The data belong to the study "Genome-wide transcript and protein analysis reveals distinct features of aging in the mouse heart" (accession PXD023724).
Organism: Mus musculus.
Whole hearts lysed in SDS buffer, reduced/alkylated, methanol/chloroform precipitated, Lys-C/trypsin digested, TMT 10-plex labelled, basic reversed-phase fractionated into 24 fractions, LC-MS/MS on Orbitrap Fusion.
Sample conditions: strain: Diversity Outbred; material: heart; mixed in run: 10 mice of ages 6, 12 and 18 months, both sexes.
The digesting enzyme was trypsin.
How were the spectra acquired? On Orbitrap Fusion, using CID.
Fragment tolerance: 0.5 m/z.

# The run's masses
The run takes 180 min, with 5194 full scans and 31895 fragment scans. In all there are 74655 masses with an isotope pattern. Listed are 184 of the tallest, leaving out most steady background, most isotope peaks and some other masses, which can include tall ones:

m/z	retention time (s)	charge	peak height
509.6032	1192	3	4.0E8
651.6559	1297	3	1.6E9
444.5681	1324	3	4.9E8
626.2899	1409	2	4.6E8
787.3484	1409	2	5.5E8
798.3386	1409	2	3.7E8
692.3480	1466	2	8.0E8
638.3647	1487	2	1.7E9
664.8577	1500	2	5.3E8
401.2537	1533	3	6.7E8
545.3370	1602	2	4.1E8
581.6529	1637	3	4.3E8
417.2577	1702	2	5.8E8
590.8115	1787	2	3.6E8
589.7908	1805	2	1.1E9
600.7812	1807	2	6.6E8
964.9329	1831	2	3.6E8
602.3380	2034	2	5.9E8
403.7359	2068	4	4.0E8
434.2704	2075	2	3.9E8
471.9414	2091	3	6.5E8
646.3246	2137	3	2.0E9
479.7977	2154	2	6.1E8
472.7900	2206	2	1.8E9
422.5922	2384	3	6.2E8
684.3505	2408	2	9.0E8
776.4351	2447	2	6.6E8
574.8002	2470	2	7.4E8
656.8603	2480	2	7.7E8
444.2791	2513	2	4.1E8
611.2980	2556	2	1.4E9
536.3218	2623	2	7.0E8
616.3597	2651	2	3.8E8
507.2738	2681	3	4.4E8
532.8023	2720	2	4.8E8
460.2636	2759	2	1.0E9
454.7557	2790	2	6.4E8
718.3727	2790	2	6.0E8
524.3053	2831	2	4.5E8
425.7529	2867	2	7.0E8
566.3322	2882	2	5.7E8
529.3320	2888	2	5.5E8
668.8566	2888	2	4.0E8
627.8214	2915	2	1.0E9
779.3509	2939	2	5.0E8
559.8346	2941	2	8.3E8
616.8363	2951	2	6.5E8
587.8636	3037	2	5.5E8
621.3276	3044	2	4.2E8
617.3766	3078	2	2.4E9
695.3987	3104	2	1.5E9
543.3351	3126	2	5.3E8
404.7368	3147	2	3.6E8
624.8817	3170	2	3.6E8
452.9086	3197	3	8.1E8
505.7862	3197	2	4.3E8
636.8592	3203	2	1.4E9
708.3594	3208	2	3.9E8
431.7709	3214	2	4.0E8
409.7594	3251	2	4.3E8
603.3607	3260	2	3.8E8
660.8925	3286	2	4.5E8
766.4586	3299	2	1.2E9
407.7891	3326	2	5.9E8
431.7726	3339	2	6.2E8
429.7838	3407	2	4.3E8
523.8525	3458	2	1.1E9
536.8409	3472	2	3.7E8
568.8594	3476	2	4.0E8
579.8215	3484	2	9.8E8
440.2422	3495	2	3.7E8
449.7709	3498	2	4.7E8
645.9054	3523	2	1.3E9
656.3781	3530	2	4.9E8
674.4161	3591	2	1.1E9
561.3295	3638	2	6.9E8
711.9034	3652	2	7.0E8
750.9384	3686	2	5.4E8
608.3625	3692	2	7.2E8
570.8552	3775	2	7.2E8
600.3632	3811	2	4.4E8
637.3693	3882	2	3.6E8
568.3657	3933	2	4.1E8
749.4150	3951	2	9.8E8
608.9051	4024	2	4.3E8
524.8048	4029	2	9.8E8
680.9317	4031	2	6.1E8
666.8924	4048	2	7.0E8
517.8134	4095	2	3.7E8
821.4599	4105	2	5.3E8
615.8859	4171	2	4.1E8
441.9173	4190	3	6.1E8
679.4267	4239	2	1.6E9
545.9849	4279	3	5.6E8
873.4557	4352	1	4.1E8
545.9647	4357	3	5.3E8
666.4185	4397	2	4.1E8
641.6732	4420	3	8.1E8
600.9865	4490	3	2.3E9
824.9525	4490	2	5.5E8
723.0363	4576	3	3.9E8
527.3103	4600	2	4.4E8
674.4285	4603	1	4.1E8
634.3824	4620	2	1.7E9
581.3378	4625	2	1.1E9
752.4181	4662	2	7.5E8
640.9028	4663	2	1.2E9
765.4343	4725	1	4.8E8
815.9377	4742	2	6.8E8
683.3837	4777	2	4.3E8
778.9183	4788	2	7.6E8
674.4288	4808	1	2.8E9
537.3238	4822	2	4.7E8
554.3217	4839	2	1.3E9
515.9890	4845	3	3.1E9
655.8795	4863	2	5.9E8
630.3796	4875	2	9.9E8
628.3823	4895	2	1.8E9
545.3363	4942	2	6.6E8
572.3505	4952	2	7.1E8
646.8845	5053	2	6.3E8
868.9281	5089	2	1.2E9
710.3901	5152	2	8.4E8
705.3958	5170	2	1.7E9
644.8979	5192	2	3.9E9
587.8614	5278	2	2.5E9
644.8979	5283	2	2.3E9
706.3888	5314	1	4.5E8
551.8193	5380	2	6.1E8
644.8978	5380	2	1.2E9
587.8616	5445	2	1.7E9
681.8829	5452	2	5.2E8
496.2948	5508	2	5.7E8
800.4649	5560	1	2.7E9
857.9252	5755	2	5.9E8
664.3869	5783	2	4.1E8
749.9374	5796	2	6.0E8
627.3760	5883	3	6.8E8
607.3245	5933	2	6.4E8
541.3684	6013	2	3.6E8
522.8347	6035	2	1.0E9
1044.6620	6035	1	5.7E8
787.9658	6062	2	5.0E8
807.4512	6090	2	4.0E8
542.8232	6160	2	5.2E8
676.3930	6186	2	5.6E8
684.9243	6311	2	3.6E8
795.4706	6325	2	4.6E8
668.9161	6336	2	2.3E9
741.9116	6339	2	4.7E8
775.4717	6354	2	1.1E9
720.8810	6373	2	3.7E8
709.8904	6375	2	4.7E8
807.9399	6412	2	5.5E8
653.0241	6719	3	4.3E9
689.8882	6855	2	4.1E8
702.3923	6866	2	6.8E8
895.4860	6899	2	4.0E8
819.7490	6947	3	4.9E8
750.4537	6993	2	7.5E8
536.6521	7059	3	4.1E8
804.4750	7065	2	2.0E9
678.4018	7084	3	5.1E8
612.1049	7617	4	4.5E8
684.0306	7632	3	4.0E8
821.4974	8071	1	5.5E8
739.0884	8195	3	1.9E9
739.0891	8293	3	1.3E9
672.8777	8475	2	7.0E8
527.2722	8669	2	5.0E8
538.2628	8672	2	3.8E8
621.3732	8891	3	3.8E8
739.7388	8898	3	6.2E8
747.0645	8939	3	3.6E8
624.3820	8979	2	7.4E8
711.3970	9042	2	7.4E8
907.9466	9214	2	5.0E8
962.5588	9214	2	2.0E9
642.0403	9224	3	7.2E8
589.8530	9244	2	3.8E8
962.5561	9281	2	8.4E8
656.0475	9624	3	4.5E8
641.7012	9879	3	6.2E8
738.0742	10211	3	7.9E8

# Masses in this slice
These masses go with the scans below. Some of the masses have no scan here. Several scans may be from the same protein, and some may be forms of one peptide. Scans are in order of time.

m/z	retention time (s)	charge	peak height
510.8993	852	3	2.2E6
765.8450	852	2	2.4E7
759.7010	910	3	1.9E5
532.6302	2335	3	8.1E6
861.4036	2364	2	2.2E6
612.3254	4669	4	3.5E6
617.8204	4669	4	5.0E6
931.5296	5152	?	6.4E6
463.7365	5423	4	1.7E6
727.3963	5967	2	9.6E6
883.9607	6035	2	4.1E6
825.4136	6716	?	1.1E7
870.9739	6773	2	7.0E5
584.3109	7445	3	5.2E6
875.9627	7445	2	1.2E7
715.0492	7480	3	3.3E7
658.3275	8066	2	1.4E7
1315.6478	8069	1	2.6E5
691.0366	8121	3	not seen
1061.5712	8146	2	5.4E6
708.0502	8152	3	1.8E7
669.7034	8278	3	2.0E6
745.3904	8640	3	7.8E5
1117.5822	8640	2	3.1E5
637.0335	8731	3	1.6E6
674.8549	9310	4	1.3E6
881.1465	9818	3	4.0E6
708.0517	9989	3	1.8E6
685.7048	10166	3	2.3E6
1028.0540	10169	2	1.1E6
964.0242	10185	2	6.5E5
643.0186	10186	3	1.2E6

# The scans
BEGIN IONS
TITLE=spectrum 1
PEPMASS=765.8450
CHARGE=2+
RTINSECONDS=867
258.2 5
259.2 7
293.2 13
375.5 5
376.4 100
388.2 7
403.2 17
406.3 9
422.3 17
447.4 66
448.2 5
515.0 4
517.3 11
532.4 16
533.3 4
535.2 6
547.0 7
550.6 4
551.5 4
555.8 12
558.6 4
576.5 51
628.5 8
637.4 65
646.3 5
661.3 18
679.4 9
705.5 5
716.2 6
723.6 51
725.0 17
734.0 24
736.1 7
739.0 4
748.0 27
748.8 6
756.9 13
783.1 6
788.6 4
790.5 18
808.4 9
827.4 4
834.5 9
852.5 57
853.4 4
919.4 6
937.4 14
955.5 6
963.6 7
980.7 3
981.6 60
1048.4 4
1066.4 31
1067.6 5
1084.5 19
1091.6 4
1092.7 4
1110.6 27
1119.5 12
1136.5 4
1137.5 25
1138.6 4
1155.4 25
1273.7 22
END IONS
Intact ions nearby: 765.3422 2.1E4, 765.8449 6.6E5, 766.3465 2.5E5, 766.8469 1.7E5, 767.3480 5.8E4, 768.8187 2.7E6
Identified fragments: {"376.4": "y(1)", "447.4": "y(2)", "576.5": "y(3)", "723.6": "y(4)", "852.5": "y(5)", "981.6": "y(6)", "1110.6": "y(7)", "555.8": "y(7)^2", "1273.7": "y(8)", "637.4": "y(8)^2", "258.2": "b(2)", "679.4": "b(5)", "808.4": "b(6)", "955.5": "b(7)", "1084.5": "b(8)", "1155.4": "b(9)", "705.5": "y(4)-18", "834.5": "y(5)-18", "963.6": "y(6)-18", "1092.7": "y(7)-18", "628.5": "y(8)-18^2", "403.2": "b(3)-18", "532.4": "b(4)-18", "661.3": "b(5)-18", "790.5": "b(6)-18", "937.4": "b(7)-18", "1066.4": "b(8)-18", "1137.5": "b(9)-18", "756.9": "parent-18^2", "853.4": "y(5) iso1"}
Call: EQYEEEM(ox)EAK(tmt) - 99%
Protein: Myosin-6 (Myh6, Q02566)

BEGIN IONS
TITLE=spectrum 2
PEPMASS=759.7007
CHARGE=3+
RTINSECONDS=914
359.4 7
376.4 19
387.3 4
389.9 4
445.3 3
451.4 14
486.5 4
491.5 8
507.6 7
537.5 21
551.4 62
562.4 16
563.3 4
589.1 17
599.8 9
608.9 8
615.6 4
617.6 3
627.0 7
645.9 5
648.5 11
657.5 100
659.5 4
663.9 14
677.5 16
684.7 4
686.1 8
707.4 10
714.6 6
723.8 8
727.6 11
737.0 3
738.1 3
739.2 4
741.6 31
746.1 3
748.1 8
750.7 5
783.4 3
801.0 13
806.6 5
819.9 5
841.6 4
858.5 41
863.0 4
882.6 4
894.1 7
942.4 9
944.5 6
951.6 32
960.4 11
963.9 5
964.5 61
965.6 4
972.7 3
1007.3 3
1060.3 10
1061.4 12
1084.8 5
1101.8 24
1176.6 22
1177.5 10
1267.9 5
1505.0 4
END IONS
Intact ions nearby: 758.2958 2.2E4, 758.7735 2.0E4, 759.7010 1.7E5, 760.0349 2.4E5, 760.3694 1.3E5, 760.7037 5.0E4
Identified fragments: {"376.4": "y(1)", "491.5": "y(2)", "562.4": "y(3)", "677.5": "y(4)", "806.6": "y(5)", "964.5": "y(7)", "1176.6": "y(9)", "589.1": "y(9)^2", "960.4": "y(15)^2", "387.3": "b(4)^2", "451.4": "b(5)^2", "972.7": "b(6)", "1101.8": "b(7)", "551.4": "b(7)^2", "599.8": "b(8)^2", "657.5": "b(9)^2", "686.1": "b(10)^2", "801.0": "b(12)^2", "858.5": "b(13)^2", "894.1": "b(14)^2", "951.6": "b(15)^2", "659.5": "y(4)-18", "648.5": "b(9)-18^2", "727.6": "b(11)-18^2", "563.3": "y(3) iso1", "965.6": "y(7) iso1", "1177.5": "y(9) iso1"}
Call: (tmt)-Q(deam)REEQAEPDGTEDADK(tmt) - 90% or (tmt)-QREEQ(deam)AEPDGTEDADK(tmt) - 5%
Protein: Myosin-6 (Myh6, Q02566)

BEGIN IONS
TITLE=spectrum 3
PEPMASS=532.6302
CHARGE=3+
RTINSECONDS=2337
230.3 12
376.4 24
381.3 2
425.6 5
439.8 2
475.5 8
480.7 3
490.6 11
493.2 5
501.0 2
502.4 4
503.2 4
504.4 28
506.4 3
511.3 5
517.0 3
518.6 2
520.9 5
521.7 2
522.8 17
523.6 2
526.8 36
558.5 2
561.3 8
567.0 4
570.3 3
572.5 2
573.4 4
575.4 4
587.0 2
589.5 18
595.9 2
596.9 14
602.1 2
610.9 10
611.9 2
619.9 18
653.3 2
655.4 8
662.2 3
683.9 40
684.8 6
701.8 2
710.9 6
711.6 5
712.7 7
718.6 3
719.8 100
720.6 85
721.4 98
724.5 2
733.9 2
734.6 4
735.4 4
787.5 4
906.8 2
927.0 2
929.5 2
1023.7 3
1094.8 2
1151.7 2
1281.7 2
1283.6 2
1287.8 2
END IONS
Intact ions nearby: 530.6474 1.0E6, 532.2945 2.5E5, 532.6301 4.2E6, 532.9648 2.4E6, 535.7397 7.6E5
Identified fragments: {"376.4": "y(1)", "475.5": "y(2)", "589.5": "y(3)", "1023.7": "y(7)", "1151.7": "y(9)", "655.4": "y(11)^2", "502.4": "b(4)", "573.4": "b(5)", "504.4": "b(9)^2", "561.3": "b(10)^2", "610.9": "b(11)^2", "572.5": "y(3)-17", "526.8": "parent-18^3"}
Call: (tmt)-GSAGAPSVENVK(tmt), carrying a sodium ion in place of a proton (+21.982 Da) at an undetermined site - 40%
Protein: Protein phosphatase 1A (Ppm1a, P49443), if the peptide is right

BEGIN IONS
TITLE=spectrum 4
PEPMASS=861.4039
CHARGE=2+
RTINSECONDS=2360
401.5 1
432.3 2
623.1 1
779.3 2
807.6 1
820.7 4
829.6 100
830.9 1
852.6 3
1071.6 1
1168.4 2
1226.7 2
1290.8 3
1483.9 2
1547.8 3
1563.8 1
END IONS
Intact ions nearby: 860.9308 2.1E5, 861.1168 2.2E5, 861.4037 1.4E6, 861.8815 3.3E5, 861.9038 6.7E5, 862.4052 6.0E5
Identified fragments: {"1290.8": "y(10)", "432.3": "b(2)", "1071.6": "b(7)", "1547.8": "b(11)", "852.6": "parent-18^2"}
Call: (tmt)-SDNAYQYM(ox)LTDR - 75%
Protein: Myosin-6 (Myh6, Q02566) (or a close relative), if the peptide is right

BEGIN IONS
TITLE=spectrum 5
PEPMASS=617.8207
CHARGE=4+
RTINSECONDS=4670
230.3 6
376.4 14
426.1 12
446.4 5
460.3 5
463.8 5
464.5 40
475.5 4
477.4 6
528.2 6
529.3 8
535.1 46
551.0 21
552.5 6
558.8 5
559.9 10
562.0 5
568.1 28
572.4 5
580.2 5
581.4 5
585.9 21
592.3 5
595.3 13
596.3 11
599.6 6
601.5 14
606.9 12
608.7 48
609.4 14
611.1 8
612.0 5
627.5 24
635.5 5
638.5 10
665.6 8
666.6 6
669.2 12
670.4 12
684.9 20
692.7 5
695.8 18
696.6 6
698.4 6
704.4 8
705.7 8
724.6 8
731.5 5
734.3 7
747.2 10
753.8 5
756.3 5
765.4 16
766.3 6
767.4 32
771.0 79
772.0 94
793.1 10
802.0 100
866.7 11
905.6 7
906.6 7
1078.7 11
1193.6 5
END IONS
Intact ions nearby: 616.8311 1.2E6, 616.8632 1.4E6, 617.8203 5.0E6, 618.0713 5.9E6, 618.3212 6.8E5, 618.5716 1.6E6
Identified fragments: {"376.4": "y(1)", "475.5": "y(2)", "638.5": "y(3)", "695.8": "y(7)^2", "464.5": "y(7)^3", "753.8": "y(8)^2", "802.0": "y(9)^2", "535.1": "y(9)^3", "460.3": "b(2)", "767.4": "b(4)", "866.7": "b(5)", "1078.7": "b(7)", "1193.6": "b(8)", "793.1": "y(9)-18^2"}
Call: (tmt)-TEC(cam)FVPDDK(tmt)EEYVK(tmt) with a sodium ion in place of a proton (+21.982 Da); the site is not settled - 90%
Protein: Myosin-6 (Myh6, Q02566)

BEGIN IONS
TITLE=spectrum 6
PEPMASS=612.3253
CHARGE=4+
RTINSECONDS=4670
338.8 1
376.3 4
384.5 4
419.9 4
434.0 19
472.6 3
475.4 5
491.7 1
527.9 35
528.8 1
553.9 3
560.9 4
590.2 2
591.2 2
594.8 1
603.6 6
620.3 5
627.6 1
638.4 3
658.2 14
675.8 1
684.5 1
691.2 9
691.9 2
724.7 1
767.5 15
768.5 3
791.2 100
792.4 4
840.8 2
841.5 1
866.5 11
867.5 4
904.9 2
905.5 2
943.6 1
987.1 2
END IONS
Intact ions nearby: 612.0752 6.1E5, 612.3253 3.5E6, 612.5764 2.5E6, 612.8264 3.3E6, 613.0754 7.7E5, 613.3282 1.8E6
Relative to scan 5, this peptide measures about 21.98 Da lighter. Recurring here: scan 5's b(5), y(1), y(2) and y(3). Moved by the same mass, divided by the ion's charge: that scan's y(9)^2 to 791.2, y(9)^3 to 527.9.
Identified fragments: {"376.3": "y(1)", "475.4": "y(2)", "638.4": "y(3)", "767.5": "y(4)", "791.2": "y(9)^2", "527.9": "y(9)^3", "620.3": "b(3)", "866.5": "b(5)", "434.0": "b(5)^2", "768.5": "y(4) iso1", "867.5": "b(5) iso1"}
Call: (tmt)-TEC(cam)FVPDDK(tmt)EEYVK(tmt) - 99%
Protein: Myosin-6 (Myh6, Q02566)

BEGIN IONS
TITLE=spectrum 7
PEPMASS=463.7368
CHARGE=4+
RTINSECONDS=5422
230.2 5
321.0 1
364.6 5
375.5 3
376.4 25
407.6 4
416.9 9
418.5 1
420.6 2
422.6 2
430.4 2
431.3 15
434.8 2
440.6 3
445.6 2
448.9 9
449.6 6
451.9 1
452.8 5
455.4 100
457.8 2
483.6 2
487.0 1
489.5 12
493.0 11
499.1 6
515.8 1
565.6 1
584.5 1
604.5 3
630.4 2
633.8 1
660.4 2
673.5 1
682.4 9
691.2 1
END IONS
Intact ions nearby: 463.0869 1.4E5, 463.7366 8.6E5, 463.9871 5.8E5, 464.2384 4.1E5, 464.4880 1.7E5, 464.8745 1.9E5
Identified fragments: {"376.4": "y(1)", "489.5": "y(2)", "604.5": "y(3)", "682.4": "b(9)^2"}
Call: (tmt)-LSYTQQMEDLK(tmt) plus a calcium ion in place of two protons (+37.947 Da), site not determined - 40%
Protein: Myosin-6 (Myh6, Q02566), if the peptide is right

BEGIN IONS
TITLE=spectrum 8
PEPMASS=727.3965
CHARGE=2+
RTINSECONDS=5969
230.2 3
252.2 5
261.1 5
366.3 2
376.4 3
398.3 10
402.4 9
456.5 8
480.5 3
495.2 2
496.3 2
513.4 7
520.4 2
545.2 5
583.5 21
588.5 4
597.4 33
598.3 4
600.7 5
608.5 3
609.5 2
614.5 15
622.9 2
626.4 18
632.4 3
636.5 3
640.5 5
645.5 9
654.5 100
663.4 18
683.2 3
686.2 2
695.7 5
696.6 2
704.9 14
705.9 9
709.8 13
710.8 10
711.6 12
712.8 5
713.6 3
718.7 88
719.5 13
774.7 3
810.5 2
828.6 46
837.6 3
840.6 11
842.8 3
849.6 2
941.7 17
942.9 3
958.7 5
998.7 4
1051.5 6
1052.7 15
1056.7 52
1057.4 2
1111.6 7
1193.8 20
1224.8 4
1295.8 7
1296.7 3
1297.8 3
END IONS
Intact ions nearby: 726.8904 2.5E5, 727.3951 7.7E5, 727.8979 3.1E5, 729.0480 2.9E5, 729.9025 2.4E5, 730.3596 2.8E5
Identified fragments: {"261.1": "y(2)", "398.3": "y(3)", "626.4": "y(5)", "998.7": "y(9)", "1111.6": "y(10)", "456.5": "b(2)", "713.6": "b(5)", "828.6": "b(6)", "941.7": "b(7)", "1056.7": "b(8)", "1193.8": "b(9)", "597.4": "b(9)^2", "654.5": "b(10)^2", "496.3": "y(4)-17", "608.5": "y(5)-18", "583.5": "b(4)-17", "810.5": "b(6)-18", "645.5": "b(10)-18^2", "718.7": "parent-18^2"}
Call: (tmt)-LLGSLDIDHNQ - 99%
Protein: Myosin-6 (Myh6, Q02566) (or a close relative)

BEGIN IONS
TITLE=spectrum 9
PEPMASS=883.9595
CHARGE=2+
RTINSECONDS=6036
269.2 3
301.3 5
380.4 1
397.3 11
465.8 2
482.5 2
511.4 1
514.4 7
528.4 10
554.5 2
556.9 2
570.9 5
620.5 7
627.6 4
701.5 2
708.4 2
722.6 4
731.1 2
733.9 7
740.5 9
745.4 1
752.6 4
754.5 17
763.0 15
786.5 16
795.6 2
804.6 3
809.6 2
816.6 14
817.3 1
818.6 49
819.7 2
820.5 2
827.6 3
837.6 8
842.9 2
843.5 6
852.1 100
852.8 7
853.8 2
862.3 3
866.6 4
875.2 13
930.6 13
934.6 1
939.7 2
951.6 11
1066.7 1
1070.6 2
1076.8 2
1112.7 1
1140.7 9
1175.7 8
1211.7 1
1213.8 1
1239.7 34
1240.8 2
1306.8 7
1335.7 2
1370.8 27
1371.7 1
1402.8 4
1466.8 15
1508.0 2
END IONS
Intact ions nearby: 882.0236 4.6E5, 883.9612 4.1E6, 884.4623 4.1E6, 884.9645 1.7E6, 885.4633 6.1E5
Identified fragments: {"397.3": "y(3)", "528.4": "y(4)", "627.6": "y(5)", "740.5": "y(6)", "837.6": "y(7)", "951.6": "y(8)", "1466.8": "y(13)", "733.9": "y(13)^2", "301.3": "b(1)", "554.5": "b(4)", "701.5": "b(5)", "816.6": "b(6)", "930.6": "b(7)", "1140.7": "b(9)", "1239.7": "b(10)", "1370.8": "b(11)", "1508.0": "b(12)", "754.5": "b(12)^2", "818.6": "b(13)^2", "722.6": "y(6)-18", "875.2": "parent-18^2", "1240.8": "b(10) iso1", "1371.7": "b(11) iso1"}
Call: (tmt)-APGVM(ox)DNPLVMHQL - 95%
Protein: Myosin-6 (Myh6, Q02566)

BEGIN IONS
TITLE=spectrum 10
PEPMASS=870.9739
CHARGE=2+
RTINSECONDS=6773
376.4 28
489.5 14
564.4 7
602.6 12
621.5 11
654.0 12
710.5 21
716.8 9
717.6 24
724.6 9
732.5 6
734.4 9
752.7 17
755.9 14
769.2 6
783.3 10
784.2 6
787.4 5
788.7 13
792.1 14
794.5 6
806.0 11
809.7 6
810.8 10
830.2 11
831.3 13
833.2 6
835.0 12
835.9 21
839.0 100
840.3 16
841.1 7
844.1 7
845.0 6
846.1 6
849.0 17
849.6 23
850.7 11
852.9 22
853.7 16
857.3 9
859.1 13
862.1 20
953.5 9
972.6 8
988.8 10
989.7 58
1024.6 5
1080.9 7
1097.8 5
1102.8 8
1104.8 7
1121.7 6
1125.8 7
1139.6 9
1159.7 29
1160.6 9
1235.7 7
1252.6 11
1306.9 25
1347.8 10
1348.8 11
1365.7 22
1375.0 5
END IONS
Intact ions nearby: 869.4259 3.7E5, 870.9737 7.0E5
Identified fragments: {"376.4": "y(1)", "489.5": "y(2)", "602.6": "y(3)", "717.6": "y(4)", "788.7": "y(5)", "989.7": "y(7)", "1102.8": "y(8)", "1159.7": "y(9)", "1306.9": "y(10)", "654.0": "y(10)^2", "710.5": "y(11)^2", "792.1": "y(12)^2", "953.5": "b(9)", "1024.6": "b(10)", "1139.6": "b(11)", "1252.6": "b(12)", "1365.7": "b(13)", "972.6": "y(7)-17", "564.4": "b(5)-18", "734.4": "b(7)-18", "1121.7": "b(11)-18", "1235.7": "b(12)-17", "1347.8": "b(13)-18", "1348.8": "b(13)-17", "862.1": "parent-18^2", "1160.6": "y(9) iso1"}
Call: SAYLM(ox)GLNSADLLK(tmt) - 99%
Protein: Myosin-6 (Myh6, Q02566) (or a close relative)

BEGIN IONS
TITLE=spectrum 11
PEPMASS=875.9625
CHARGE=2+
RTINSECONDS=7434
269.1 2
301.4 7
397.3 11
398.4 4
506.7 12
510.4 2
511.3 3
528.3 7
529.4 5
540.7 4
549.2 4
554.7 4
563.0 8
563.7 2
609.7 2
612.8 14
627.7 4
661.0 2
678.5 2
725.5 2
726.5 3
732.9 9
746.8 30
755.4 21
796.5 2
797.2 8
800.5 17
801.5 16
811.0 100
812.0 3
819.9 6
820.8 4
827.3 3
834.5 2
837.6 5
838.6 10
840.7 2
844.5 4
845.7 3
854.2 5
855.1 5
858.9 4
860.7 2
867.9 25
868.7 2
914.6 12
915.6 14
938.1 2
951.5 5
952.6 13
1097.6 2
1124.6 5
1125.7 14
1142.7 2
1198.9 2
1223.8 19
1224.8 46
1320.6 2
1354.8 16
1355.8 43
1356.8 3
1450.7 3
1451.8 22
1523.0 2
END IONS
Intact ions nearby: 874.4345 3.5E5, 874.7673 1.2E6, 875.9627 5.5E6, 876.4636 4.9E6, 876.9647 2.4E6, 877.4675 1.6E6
Against scan 9, the neutral mass is about 15.99 Da lighter. The peaks in common include that scan's b(1), y(3), y(4), y(7) and y(8). Shifted by that mass: that scan's b(6) to 800.5, b(7) to 914.6, b(9) to 1124.6, b(10) to 1223.8, b(11) to 1354.8.
Identified fragments: {"397.3": "y(3)", "528.3": "y(4)", "837.6": "y(7)", "951.5": "y(8)", "301.4": "b(1)", "800.5": "b(6)", "914.6": "b(7)", "1124.6": "b(9)", "1223.8": "b(10)", "1354.8": "b(11)", "510.4": "y(4)-18", "511.3": "y(4)-17", "867.9": "parent-17^2"}
Call: (tmt)-APGVMDNPLVMHQL - 99%
Protein: Myosin-6 (Myh6, Q02566)

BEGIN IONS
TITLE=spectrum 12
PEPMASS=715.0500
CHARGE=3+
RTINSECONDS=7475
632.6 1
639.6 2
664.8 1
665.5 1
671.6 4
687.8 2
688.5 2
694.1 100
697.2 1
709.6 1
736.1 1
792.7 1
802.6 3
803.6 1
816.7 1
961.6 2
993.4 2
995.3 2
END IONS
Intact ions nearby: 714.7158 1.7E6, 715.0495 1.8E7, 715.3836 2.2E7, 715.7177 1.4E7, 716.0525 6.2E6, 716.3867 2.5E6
Identified fragments: {"802.6": "y(5)", "687.8": "b(4)", "671.6": "b(10)^2", "803.6": "y(5) iso1"}
Call: (tmt)-NLTEEM(ox)AGLDEIIAK(tmt) plus a sodium ion in place of a proton (+21.982 Da), site not determined - 30%
Protein: Myosin-6 (Myh6, Q02566), if the peptide is right

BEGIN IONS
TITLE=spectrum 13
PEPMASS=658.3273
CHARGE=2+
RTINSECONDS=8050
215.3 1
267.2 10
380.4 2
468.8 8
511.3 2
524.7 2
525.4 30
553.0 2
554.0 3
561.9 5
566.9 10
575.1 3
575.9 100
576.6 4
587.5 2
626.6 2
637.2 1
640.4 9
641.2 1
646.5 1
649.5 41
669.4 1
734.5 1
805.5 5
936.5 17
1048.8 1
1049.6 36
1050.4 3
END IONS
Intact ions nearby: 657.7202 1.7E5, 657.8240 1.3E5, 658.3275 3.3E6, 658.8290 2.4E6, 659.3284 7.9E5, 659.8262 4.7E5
Identified fragments: {"267.2": "y(2)", "380.4": "y(3)", "734.5": "b(4)", "805.5": "b(5)", "936.5": "b(6)", "1049.6": "b(7)", "649.5": "parent-18^2", "1050.4": "b(7) iso1"}
Call: (tmt)-IEDM(ox)AMLTF - 99%
Protein: Myosin-6 (Myh6, Q02566) (or a close relative)

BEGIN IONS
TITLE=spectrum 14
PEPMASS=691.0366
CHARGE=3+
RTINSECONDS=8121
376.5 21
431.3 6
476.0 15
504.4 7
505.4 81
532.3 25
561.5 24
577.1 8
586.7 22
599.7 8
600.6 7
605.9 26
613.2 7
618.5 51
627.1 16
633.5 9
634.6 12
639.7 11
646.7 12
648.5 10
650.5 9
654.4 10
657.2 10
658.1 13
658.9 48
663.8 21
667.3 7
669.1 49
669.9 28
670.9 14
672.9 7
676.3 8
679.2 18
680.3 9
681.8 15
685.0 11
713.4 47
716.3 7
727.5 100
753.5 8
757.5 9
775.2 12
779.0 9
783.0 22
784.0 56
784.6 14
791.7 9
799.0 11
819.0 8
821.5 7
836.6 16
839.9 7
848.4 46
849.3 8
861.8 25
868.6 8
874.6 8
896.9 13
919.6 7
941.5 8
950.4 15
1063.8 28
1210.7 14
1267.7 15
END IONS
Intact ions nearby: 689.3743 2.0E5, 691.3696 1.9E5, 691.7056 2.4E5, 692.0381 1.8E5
Identified fragments: {"376.5": "y(1)", "505.4": "y(2)", "618.5": "y(3)", "861.8": "y(5)", "561.5": "y(7)^2", "757.5": "y(10)^2", "836.6": "b(6)", "476.0": "b(7)^2", "1063.8": "b(8)", "532.3": "b(8)^2", "1210.7": "b(9)", "605.9": "b(9)^2", "1267.7": "b(10)", "634.6": "b(10)^2", "727.5": "b(11)^2", "784.0": "b(12)^2", "848.4": "b(13)^2", "775.2": "b(12)-18^2"}
Call: (tmt)-AGTVDYNIM(ox)GWLEK(tmt) - 99%
Protein: Myosin-6 (Myh6, Q02566)

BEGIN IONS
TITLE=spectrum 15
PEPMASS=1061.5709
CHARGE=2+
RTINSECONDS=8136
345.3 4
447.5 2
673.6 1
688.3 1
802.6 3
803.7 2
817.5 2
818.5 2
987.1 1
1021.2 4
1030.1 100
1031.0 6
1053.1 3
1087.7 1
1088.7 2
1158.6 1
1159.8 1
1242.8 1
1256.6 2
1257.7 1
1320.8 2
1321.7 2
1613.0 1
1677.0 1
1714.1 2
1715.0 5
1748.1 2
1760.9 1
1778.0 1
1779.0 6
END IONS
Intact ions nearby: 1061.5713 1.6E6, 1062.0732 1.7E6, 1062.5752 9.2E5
Identified fragments: {"447.5": "y(2)", "673.6": "y(4)", "802.6": "y(5)", "345.3": "b(1)", "817.5": "b(5)", "1320.8": "b(10)", "803.7": "y(5) iso1", "818.5": "b(5) iso1"}
Call: (tmt)-N(deam)LTEEM(ox)AGLDEIIAK(tmt) - 90%
Protein: Myosin-6 (Myh6, Q02566)

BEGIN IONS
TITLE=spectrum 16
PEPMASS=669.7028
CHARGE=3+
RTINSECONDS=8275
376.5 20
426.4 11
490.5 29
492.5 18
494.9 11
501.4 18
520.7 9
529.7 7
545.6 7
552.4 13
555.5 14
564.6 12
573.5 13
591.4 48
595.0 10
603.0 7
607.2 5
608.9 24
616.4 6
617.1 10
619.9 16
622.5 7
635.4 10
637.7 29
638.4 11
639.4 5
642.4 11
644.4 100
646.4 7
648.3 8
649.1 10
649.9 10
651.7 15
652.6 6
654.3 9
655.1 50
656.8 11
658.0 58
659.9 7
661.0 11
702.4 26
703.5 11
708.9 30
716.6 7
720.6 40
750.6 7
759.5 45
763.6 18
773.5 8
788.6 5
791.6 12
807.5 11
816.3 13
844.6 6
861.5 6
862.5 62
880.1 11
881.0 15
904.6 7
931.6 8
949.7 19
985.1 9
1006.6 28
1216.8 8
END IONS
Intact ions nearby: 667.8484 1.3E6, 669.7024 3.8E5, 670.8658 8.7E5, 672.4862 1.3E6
Identified fragments: {"376.5": "y(1)", "490.5": "y(2)", "591.4": "y(3)", "720.6": "y(4)", "791.6": "y(5)", "904.6": "y(6)", "501.4": "y(7)^2", "545.6": "b(2)", "616.4": "b(3)", "763.6": "b(4)", "862.5": "b(5)", "949.7": "b(6)", "1006.6": "b(7)", "552.4": "b(8)^2", "1216.8": "b(9)", "608.9": "b(9)^2", "644.4": "b(10)^2", "708.9": "b(11)^2", "759.5": "b(12)^2", "564.6": "y(9)-18^2", "844.6": "b(5)-18", "931.6": "b(6)-18", "494.9": "b(7)-18^2", "750.6": "b(12)-18^2", "573.5": "y(9)^2 or y(3)-18"}
Call: (tmt)-WEAFVSGPLAETNK(tmt) - 99%
Protein: Serine/threonine-protein phosphatase 6 regulatory subunit 1 (Ppp6r1, Q7TSI3)

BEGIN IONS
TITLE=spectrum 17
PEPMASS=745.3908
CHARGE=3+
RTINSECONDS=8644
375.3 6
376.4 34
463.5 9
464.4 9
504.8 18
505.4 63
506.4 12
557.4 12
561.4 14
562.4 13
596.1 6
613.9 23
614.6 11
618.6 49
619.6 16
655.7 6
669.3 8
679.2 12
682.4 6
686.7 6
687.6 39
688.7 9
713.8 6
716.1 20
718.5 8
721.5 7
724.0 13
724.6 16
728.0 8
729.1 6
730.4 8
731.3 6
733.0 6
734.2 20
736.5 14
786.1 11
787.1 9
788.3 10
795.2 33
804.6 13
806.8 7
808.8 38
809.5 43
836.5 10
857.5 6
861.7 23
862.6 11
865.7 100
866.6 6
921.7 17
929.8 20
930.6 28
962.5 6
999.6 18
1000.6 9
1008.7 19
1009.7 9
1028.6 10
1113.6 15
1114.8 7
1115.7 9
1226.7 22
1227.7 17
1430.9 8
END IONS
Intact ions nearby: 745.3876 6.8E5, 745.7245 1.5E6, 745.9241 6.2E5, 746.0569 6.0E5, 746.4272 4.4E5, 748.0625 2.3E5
Compared with scan 14, this peptide measures about 163.06 Da heavier. Recurring here: scan 14's y(1), y(2), y(5) and y(7)^2. Moved by the same mass, divided by the ion's charge: that scan's b(6) to 999.6 (b(7) here), b(7)^2 to 557.4 (b(8)^2 here), b(8) to 1226.7 (b(9) here), b(8)^2 to 613.9 (b(9)^2 here), b(9)^2 to 687.6 (b(10)^2 here).
Identified fragments: {"376.4": "y(1)", "505.4": "y(2)", "804.6": "y(4)", "861.7": "y(5)", "1008.7": "y(6)", "504.8": "y(6)^2", "561.4": "y(7)^2", "857.5": "y(12)^2", "921.7": "y(14)^2", "464.4": "b(2)", "721.5": "b(5)", "836.5": "b(6)", "999.6": "b(7)", "1113.6": "b(8)", "557.4": "b(8)^2", "1226.7": "b(9)", "613.9": "b(9)^2", "687.6": "b(10)^2", "1430.9": "b(11)", "716.1": "b(11)^2", "808.8": "b(12)^2", "865.7": "b(13)^2", "618.6": "y(3) or y(8)^2", "506.4": "y(2) iso1", "862.6": "y(5) iso1", "1000.6": "b(7) iso1", "1009.7": "y(6) iso1", "1227.7": "b(9) iso1"}
Call: (tmt)-YAGTVDYNIM(ox)GWLEK(tmt) - 99%
Protein: Myosin-6 (Myh6, Q02566)

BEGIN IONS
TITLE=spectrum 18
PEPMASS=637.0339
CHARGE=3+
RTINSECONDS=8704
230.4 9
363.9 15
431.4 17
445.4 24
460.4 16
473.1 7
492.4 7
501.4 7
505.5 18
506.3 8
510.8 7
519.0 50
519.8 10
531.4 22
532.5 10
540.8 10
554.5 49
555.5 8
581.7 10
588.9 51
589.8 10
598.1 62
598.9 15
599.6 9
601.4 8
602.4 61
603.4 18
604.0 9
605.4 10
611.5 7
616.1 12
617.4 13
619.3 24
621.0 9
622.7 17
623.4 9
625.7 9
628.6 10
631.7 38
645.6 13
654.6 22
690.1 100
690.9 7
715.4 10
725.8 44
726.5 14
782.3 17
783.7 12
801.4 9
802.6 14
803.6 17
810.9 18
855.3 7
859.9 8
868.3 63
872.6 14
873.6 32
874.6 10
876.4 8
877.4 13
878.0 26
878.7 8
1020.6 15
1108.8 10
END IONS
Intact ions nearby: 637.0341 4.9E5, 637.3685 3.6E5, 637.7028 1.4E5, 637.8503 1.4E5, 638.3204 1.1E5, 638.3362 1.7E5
Identified fragments: {"460.4": "y(4)", "531.4": "y(5)", "602.4": "y(6)", "715.4": "y(7)", "802.6": "y(8)", "873.6": "y(9)", "1020.6": "y(10)", "510.8": "y(10)^2", "726.5": "b(4)", "363.9": "b(4)^2", "445.4": "b(5)^2", "519.0": "b(6)^2", "554.5": "b(7)^2", "598.1": "b(8)^2", "654.6": "b(9)^2", "690.1": "b(10)^2", "725.8": "b(11)^2", "782.3": "b(12)^2", "868.3": "b(14)^2", "872.6": "b(5)-17", "588.9": "b(8)-18^2", "645.6": "b(9)-18^2", "532.5": "y(5) iso1", "603.4": "y(6) iso1", "874.6": "y(9) iso1"}
Call: (tmt)-RVIQYFASIAAIGDR - 99%
Protein: Myosin-6 (Myh6, Q02566)

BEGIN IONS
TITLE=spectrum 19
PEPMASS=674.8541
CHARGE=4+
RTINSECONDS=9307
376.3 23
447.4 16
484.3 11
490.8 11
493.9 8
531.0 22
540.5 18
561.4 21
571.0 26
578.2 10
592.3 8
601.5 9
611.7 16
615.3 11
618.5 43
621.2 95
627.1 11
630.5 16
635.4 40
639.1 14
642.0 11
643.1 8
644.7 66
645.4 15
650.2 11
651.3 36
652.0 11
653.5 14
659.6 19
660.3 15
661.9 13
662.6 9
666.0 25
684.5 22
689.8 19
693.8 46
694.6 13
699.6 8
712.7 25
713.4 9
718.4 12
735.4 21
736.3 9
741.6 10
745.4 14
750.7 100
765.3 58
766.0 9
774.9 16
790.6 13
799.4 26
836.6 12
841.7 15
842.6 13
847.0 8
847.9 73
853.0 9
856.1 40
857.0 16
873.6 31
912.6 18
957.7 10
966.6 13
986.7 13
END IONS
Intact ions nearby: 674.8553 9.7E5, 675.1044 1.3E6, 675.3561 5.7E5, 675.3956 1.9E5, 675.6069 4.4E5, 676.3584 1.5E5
Identified fragments: {"376.3": "y(1)", "447.4": "y(2)", "561.4": "y(3)", "618.5": "y(4)", "765.3": "y(5)", "836.6": "y(6)", "735.4": "y(12)^2", "799.4": "y(13)^2", "856.1": "y(14)^2", "912.6": "y(15)^2", "630.5": "b(4)", "745.4": "b(5)", "873.6": "b(6)", "986.7": "b(7)", "650.2": "b(10)^2", "847.9": "b(14)^2", "966.6": "b(16)^2"}
Call: (tmt)-GTLEDQIIQANPALEAFGNAK(tmt) plus a calcium ion in place of two protons (+37.947 Da), site not determined - 90%
Protein: Myosin-6 (Myh6, Q02566) (or a close relative)

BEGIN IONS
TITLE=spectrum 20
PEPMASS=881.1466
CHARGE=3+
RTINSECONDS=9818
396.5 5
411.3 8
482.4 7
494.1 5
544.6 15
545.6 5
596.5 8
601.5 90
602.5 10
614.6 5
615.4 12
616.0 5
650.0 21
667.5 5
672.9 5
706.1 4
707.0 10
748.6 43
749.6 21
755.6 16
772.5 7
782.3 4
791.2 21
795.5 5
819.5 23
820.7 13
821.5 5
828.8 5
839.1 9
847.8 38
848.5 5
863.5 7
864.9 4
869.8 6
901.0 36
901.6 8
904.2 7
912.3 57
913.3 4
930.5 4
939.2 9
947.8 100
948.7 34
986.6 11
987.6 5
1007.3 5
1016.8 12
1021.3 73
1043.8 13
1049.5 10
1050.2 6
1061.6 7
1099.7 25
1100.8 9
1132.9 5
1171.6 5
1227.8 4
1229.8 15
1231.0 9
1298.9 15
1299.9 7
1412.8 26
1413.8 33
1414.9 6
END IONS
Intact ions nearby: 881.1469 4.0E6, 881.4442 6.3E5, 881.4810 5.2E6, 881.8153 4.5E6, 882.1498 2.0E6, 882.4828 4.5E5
Relative to scan 19, this peptide measures about 54.97 Da lighter. The peaks in common include that scan's b(7), b(10)^2 and b(14)^2. Moved by the same mass, divided by the ion's charge: scan 19's y(14)^2 to 828.8.
Identified fragments: {"544.6": "y(3)", "601.5": "y(4)", "748.6": "y(5)", "819.5": "y(6)", "948.7": "y(7)", "1061.6": "y(8)", "1132.9": "y(9)", "1229.8": "y(10)", "615.4": "y(10)^2", "828.8": "y(14)^2", "986.6": "b(7)", "1099.7": "b(8)", "1227.8": "b(9)", "1298.9": "b(10)", "650.0": "b(10)^2", "1412.8": "b(11)", "707.0": "b(11)^2", "755.6": "b(12)^2", "791.2": "b(13)^2", "847.8": "b(14)^2", "912.3": "b(15)^2", "947.8": "b(16)^2", "1021.3": "b(17)^2", "1049.5": "b(18)^2", "545.6": "y(3) iso1", "749.6": "y(5) iso1", "820.7": "y(6) iso1", "987.6": "b(7) iso1", "1100.8": "b(8) iso1", "1231.0": "y(10) iso1", "1299.9": "b(10) iso1"}
Call: (tmt)-GTLEDQIIQANPALEAFGN(-nh3)AK(tmt) - 75%
Protein: Myosin-6 (Myh6, Q02566) (or a close relative), if the peptide is right

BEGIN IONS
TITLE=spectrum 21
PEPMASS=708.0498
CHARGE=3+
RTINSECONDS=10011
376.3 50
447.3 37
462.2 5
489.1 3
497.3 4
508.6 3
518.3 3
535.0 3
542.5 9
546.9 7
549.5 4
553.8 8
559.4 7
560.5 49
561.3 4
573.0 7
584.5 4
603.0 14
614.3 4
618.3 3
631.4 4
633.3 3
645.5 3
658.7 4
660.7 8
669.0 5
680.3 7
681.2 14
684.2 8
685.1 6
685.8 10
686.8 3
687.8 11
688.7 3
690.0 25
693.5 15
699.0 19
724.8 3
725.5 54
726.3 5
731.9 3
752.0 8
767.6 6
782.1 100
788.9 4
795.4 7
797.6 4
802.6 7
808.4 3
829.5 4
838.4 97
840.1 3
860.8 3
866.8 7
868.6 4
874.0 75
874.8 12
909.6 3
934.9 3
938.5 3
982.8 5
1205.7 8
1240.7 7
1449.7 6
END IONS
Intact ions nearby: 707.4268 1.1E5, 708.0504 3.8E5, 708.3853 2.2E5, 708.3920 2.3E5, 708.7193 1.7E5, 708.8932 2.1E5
Identified fragments: {"376.3": "y(1)", "447.3": "y(2)", "560.5": "y(3)", "802.6": "y(5)", "559.4": "b(3)", "518.3": "b(7)^2", "546.9": "b(8)^2", "1205.7": "b(9)", "1449.7": "b(11)", "725.5": "b(11)^2", "782.1": "b(12)^2", "838.4": "b(13)^2", "874.0": "b(14)^2", "542.5": "y(3)-18 or b(3)-17"}
Call: (tmt)-N(deam)LTEEM(ox)AGLDEIIAK(tmt) - 80%
Protein: Myosin-6 (Myh6, Q02566), if the peptide is right

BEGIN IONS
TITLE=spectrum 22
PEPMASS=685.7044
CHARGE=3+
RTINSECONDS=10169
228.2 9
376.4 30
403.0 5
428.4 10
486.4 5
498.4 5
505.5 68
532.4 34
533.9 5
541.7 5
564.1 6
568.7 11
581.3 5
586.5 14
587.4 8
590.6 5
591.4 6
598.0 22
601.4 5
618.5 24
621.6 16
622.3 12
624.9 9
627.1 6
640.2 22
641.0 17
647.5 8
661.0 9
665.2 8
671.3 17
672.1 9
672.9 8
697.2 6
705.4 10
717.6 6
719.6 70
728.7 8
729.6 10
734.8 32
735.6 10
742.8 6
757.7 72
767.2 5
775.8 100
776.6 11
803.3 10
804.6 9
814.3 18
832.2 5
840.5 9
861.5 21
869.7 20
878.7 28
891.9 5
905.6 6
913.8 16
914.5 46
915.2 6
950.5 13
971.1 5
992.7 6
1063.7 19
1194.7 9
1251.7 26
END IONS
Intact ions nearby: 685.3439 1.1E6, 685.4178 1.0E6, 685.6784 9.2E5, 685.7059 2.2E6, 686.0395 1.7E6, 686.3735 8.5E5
Compared with scan 14, the neutral mass is about 16.00 Da lighter. Recurring here: scan 14's b(8), b(8)^2, y(1), y(2), y(3) and y(5). Shifted by that mass, divided by the ion's charge: scan 14's b(9) to 1194.7, b(9)^2 to 598.0, b(10) to 1251.7, b(11)^2 to 719.6, b(12)^2 to 775.8.
Identified fragments: {"376.4": "y(1)", "505.5": "y(2)", "618.5": "y(3)", "804.6": "y(4)", "403.0": "y(4)^2", "861.5": "y(5)", "992.7": "y(6)", "950.5": "b(7)", "1063.7": "b(8)", "532.4": "b(8)^2", "1194.7": "b(9)", "598.0": "b(9)^2", "1251.7": "b(10)", "719.6": "b(11)^2", "775.8": "b(12)^2", "767.2": "b(12)-18^2", "840.5": "b(13)^2 or y(12)-18^2"}
Call: (tmt)-AGTVDYNIMGWLEK(tmt) - 99%
Protein: Myosin-6 (Myh6, Q02566)

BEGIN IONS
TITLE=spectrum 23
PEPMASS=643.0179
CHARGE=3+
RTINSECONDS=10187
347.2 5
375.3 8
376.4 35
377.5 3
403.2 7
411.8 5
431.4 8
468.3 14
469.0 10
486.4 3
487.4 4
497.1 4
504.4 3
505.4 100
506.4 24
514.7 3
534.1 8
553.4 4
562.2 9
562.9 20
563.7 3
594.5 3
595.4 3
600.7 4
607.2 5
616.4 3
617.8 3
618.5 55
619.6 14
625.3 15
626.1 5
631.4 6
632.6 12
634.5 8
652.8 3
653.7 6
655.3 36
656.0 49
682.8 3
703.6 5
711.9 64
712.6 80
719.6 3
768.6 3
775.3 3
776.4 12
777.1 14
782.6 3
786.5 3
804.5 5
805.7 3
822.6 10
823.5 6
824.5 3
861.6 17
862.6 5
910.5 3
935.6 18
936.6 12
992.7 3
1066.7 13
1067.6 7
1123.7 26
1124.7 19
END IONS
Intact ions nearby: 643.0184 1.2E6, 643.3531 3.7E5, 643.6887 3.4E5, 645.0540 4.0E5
Against scan 22, the neutral mass is about 128.06 Da lighter. Recurring here: scan 22's y(1), y(2), y(3), y(5) and y(6). Moved by the same mass, divided by the ion's charge: scan 22's b(7) to 822.6 (b(5) here), b(8) to 935.6 (b(6) here), b(8)^2 to 468.3 (b(6)^2 here), b(9) to 1066.7 (b(7) here), b(9)^2 to 534.1 (b(7)^2 here).
Identified fragments: {"376.4": "y(1)", "505.4": "y(2)", "618.5": "y(3)", "861.6": "y(5)", "992.7": "y(6)", "497.1": "y(6)^2", "822.6": "b(5)", "935.6": "b(6)", "468.3": "b(6)^2", "1066.7": "b(7)", "534.1": "b(7)^2", "1123.7": "b(8)", "562.2": "b(8)^2", "655.3": "b(9)^2", "711.9": "b(10)^2", "776.4": "b(11)^2", "487.4": "y(2)-18", "377.5": "y(1) iso1", "506.4": "y(2) iso1", "619.6": "y(3) iso1", "823.5": "b(5) iso1", "862.6": "y(5) iso1", "936.6": "b(6) iso1", "1067.6": "b(7) iso1", "1124.7": "b(8) iso1"}
Call: (tmt)-TVDYNIMGWLEK(tmt) - 99%
Protein: Myosin-6 (Myh6, Q02566)

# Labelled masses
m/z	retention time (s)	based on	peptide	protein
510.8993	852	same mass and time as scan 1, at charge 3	EQYEEEM(ox)EAK(tmt)	Myh6
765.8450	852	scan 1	EQYEEEM(ox)EAK(tmt)	Myh6
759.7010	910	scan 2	(tmt)-Q(deam)REEQAEPDGTEDADK(tmt) (site uncertain)	Myh6
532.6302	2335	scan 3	(tmt)-GSAGAPSVENVK(tmt) + a sodium ion in place of a proton (+21.982 Da) (site open) (only a guess)	Ppm1a, if the peptide is right
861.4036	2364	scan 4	(tmt)-SDNAYQYM(ox)LTDR (uncertain)	Myh6 (or a close relative), if the peptide is right
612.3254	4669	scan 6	(tmt)-TEC(cam)FVPDDK(tmt)EEYVK(tmt)	Myh6
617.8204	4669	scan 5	(tmt)-TEC(cam)FVPDDK(tmt)EEYVK(tmt) and a sodium ion in place of a proton (+21.982 Da), position not fixed by the fragments	Myh6
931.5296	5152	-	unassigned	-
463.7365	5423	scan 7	(tmt)-LSYTQQMEDLK(tmt) with a calcium ion in place of two protons (+37.947 Da); the site is not settled (only a guess)	Myh6, if the peptide is right
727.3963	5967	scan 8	(tmt)-LLGSLDIDHNQ	Myh6 (or a close relative)
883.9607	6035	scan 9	(tmt)-APGVM(ox)DNPLVMHQL	Myh6
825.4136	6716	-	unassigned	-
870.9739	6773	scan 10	SAYLM(ox)GLNSADLLK(tmt)	Myh6 (or a close relative)
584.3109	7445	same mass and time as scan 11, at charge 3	(tmt)-APGVMDNPLVMHQL	Myh6
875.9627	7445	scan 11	(tmt)-APGVMDNPLVMHQL	Myh6
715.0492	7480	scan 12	(tmt)-NLTEEM(ox)AGLDEIIAK(tmt) and a sodium ion in place of a proton (+21.982 Da), position not fixed by the fragments (only a guess)	Myh6, if the peptide is right
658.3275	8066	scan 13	(tmt)-IEDM(ox)AMLTF	Myh6 (or a close relative)
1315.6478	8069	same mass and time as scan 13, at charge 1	(tmt)-IEDM(ox)AMLTF	Myh6 (or a close relative)
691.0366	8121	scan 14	(tmt)-AGTVDYNIM(ox)GWLEK(tmt)	Myh6
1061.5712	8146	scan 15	(tmt)-N(deam)LTEEM(ox)AGLDEIIAK(tmt)	Myh6
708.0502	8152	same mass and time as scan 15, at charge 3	(tmt)-N(deam)LTEEM(ox)AGLDEIIAK(tmt)	Myh6
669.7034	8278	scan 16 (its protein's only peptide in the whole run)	(tmt)-WEAFVSGPLAETNK(tmt)	Ppp6r1 (rests on one peptide)
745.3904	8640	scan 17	(tmt)-YAGTVDYNIM(ox)GWLEK(tmt)	Myh6
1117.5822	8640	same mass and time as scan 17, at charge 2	(tmt)-YAGTVDYNIM(ox)GWLEK(tmt)	Myh6
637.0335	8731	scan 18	(tmt)-RVIQYFASIAAIGDR	Myh6
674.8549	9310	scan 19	(tmt)-GTLEDQIIQANPALEAFGNAK(tmt) and a calcium ion in place of two protons (+37.947 Da), position not fixed by the fragments	Myh6 (or a close relative)
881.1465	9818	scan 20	(tmt)-GTLEDQIIQANPALEAFGN(-nh3)AK(tmt) (uncertain)	Myh6 (or a close relative), if the peptide is right
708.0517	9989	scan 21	(tmt)-N(deam)LTEEM(ox)AGLDEIIAK(tmt) (uncertain)	Myh6, if the peptide is right
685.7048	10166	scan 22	(tmt)-AGTVDYNIMGWLEK(tmt)	Myh6
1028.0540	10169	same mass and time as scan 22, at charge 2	(tmt)-AGTVDYNIMGWLEK(tmt)	Myh6
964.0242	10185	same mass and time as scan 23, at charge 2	(tmt)-TVDYNIMGWLEK(tmt)	Myh6
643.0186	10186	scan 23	(tmt)-TVDYNIMGWLEK(tmt)	Myh6

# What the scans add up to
- Scans 1, 2, 5, 6, 8, 9, 10, 11, 13, 14, 15, 17, 18, 19, 22 and 23: 13 peptides of Myosin-6 (Myh6, Q02566). These scans cover residues 35-48, 87-95, 190-204, 215-235, 369-398, 583-597, 682-695, 747-757, 979-993 and 1347-1356 of its 1938 residues. 4 of the peptides could also come from a close relative. Scans 4, 7, 12, 20 and 21 may belong here too.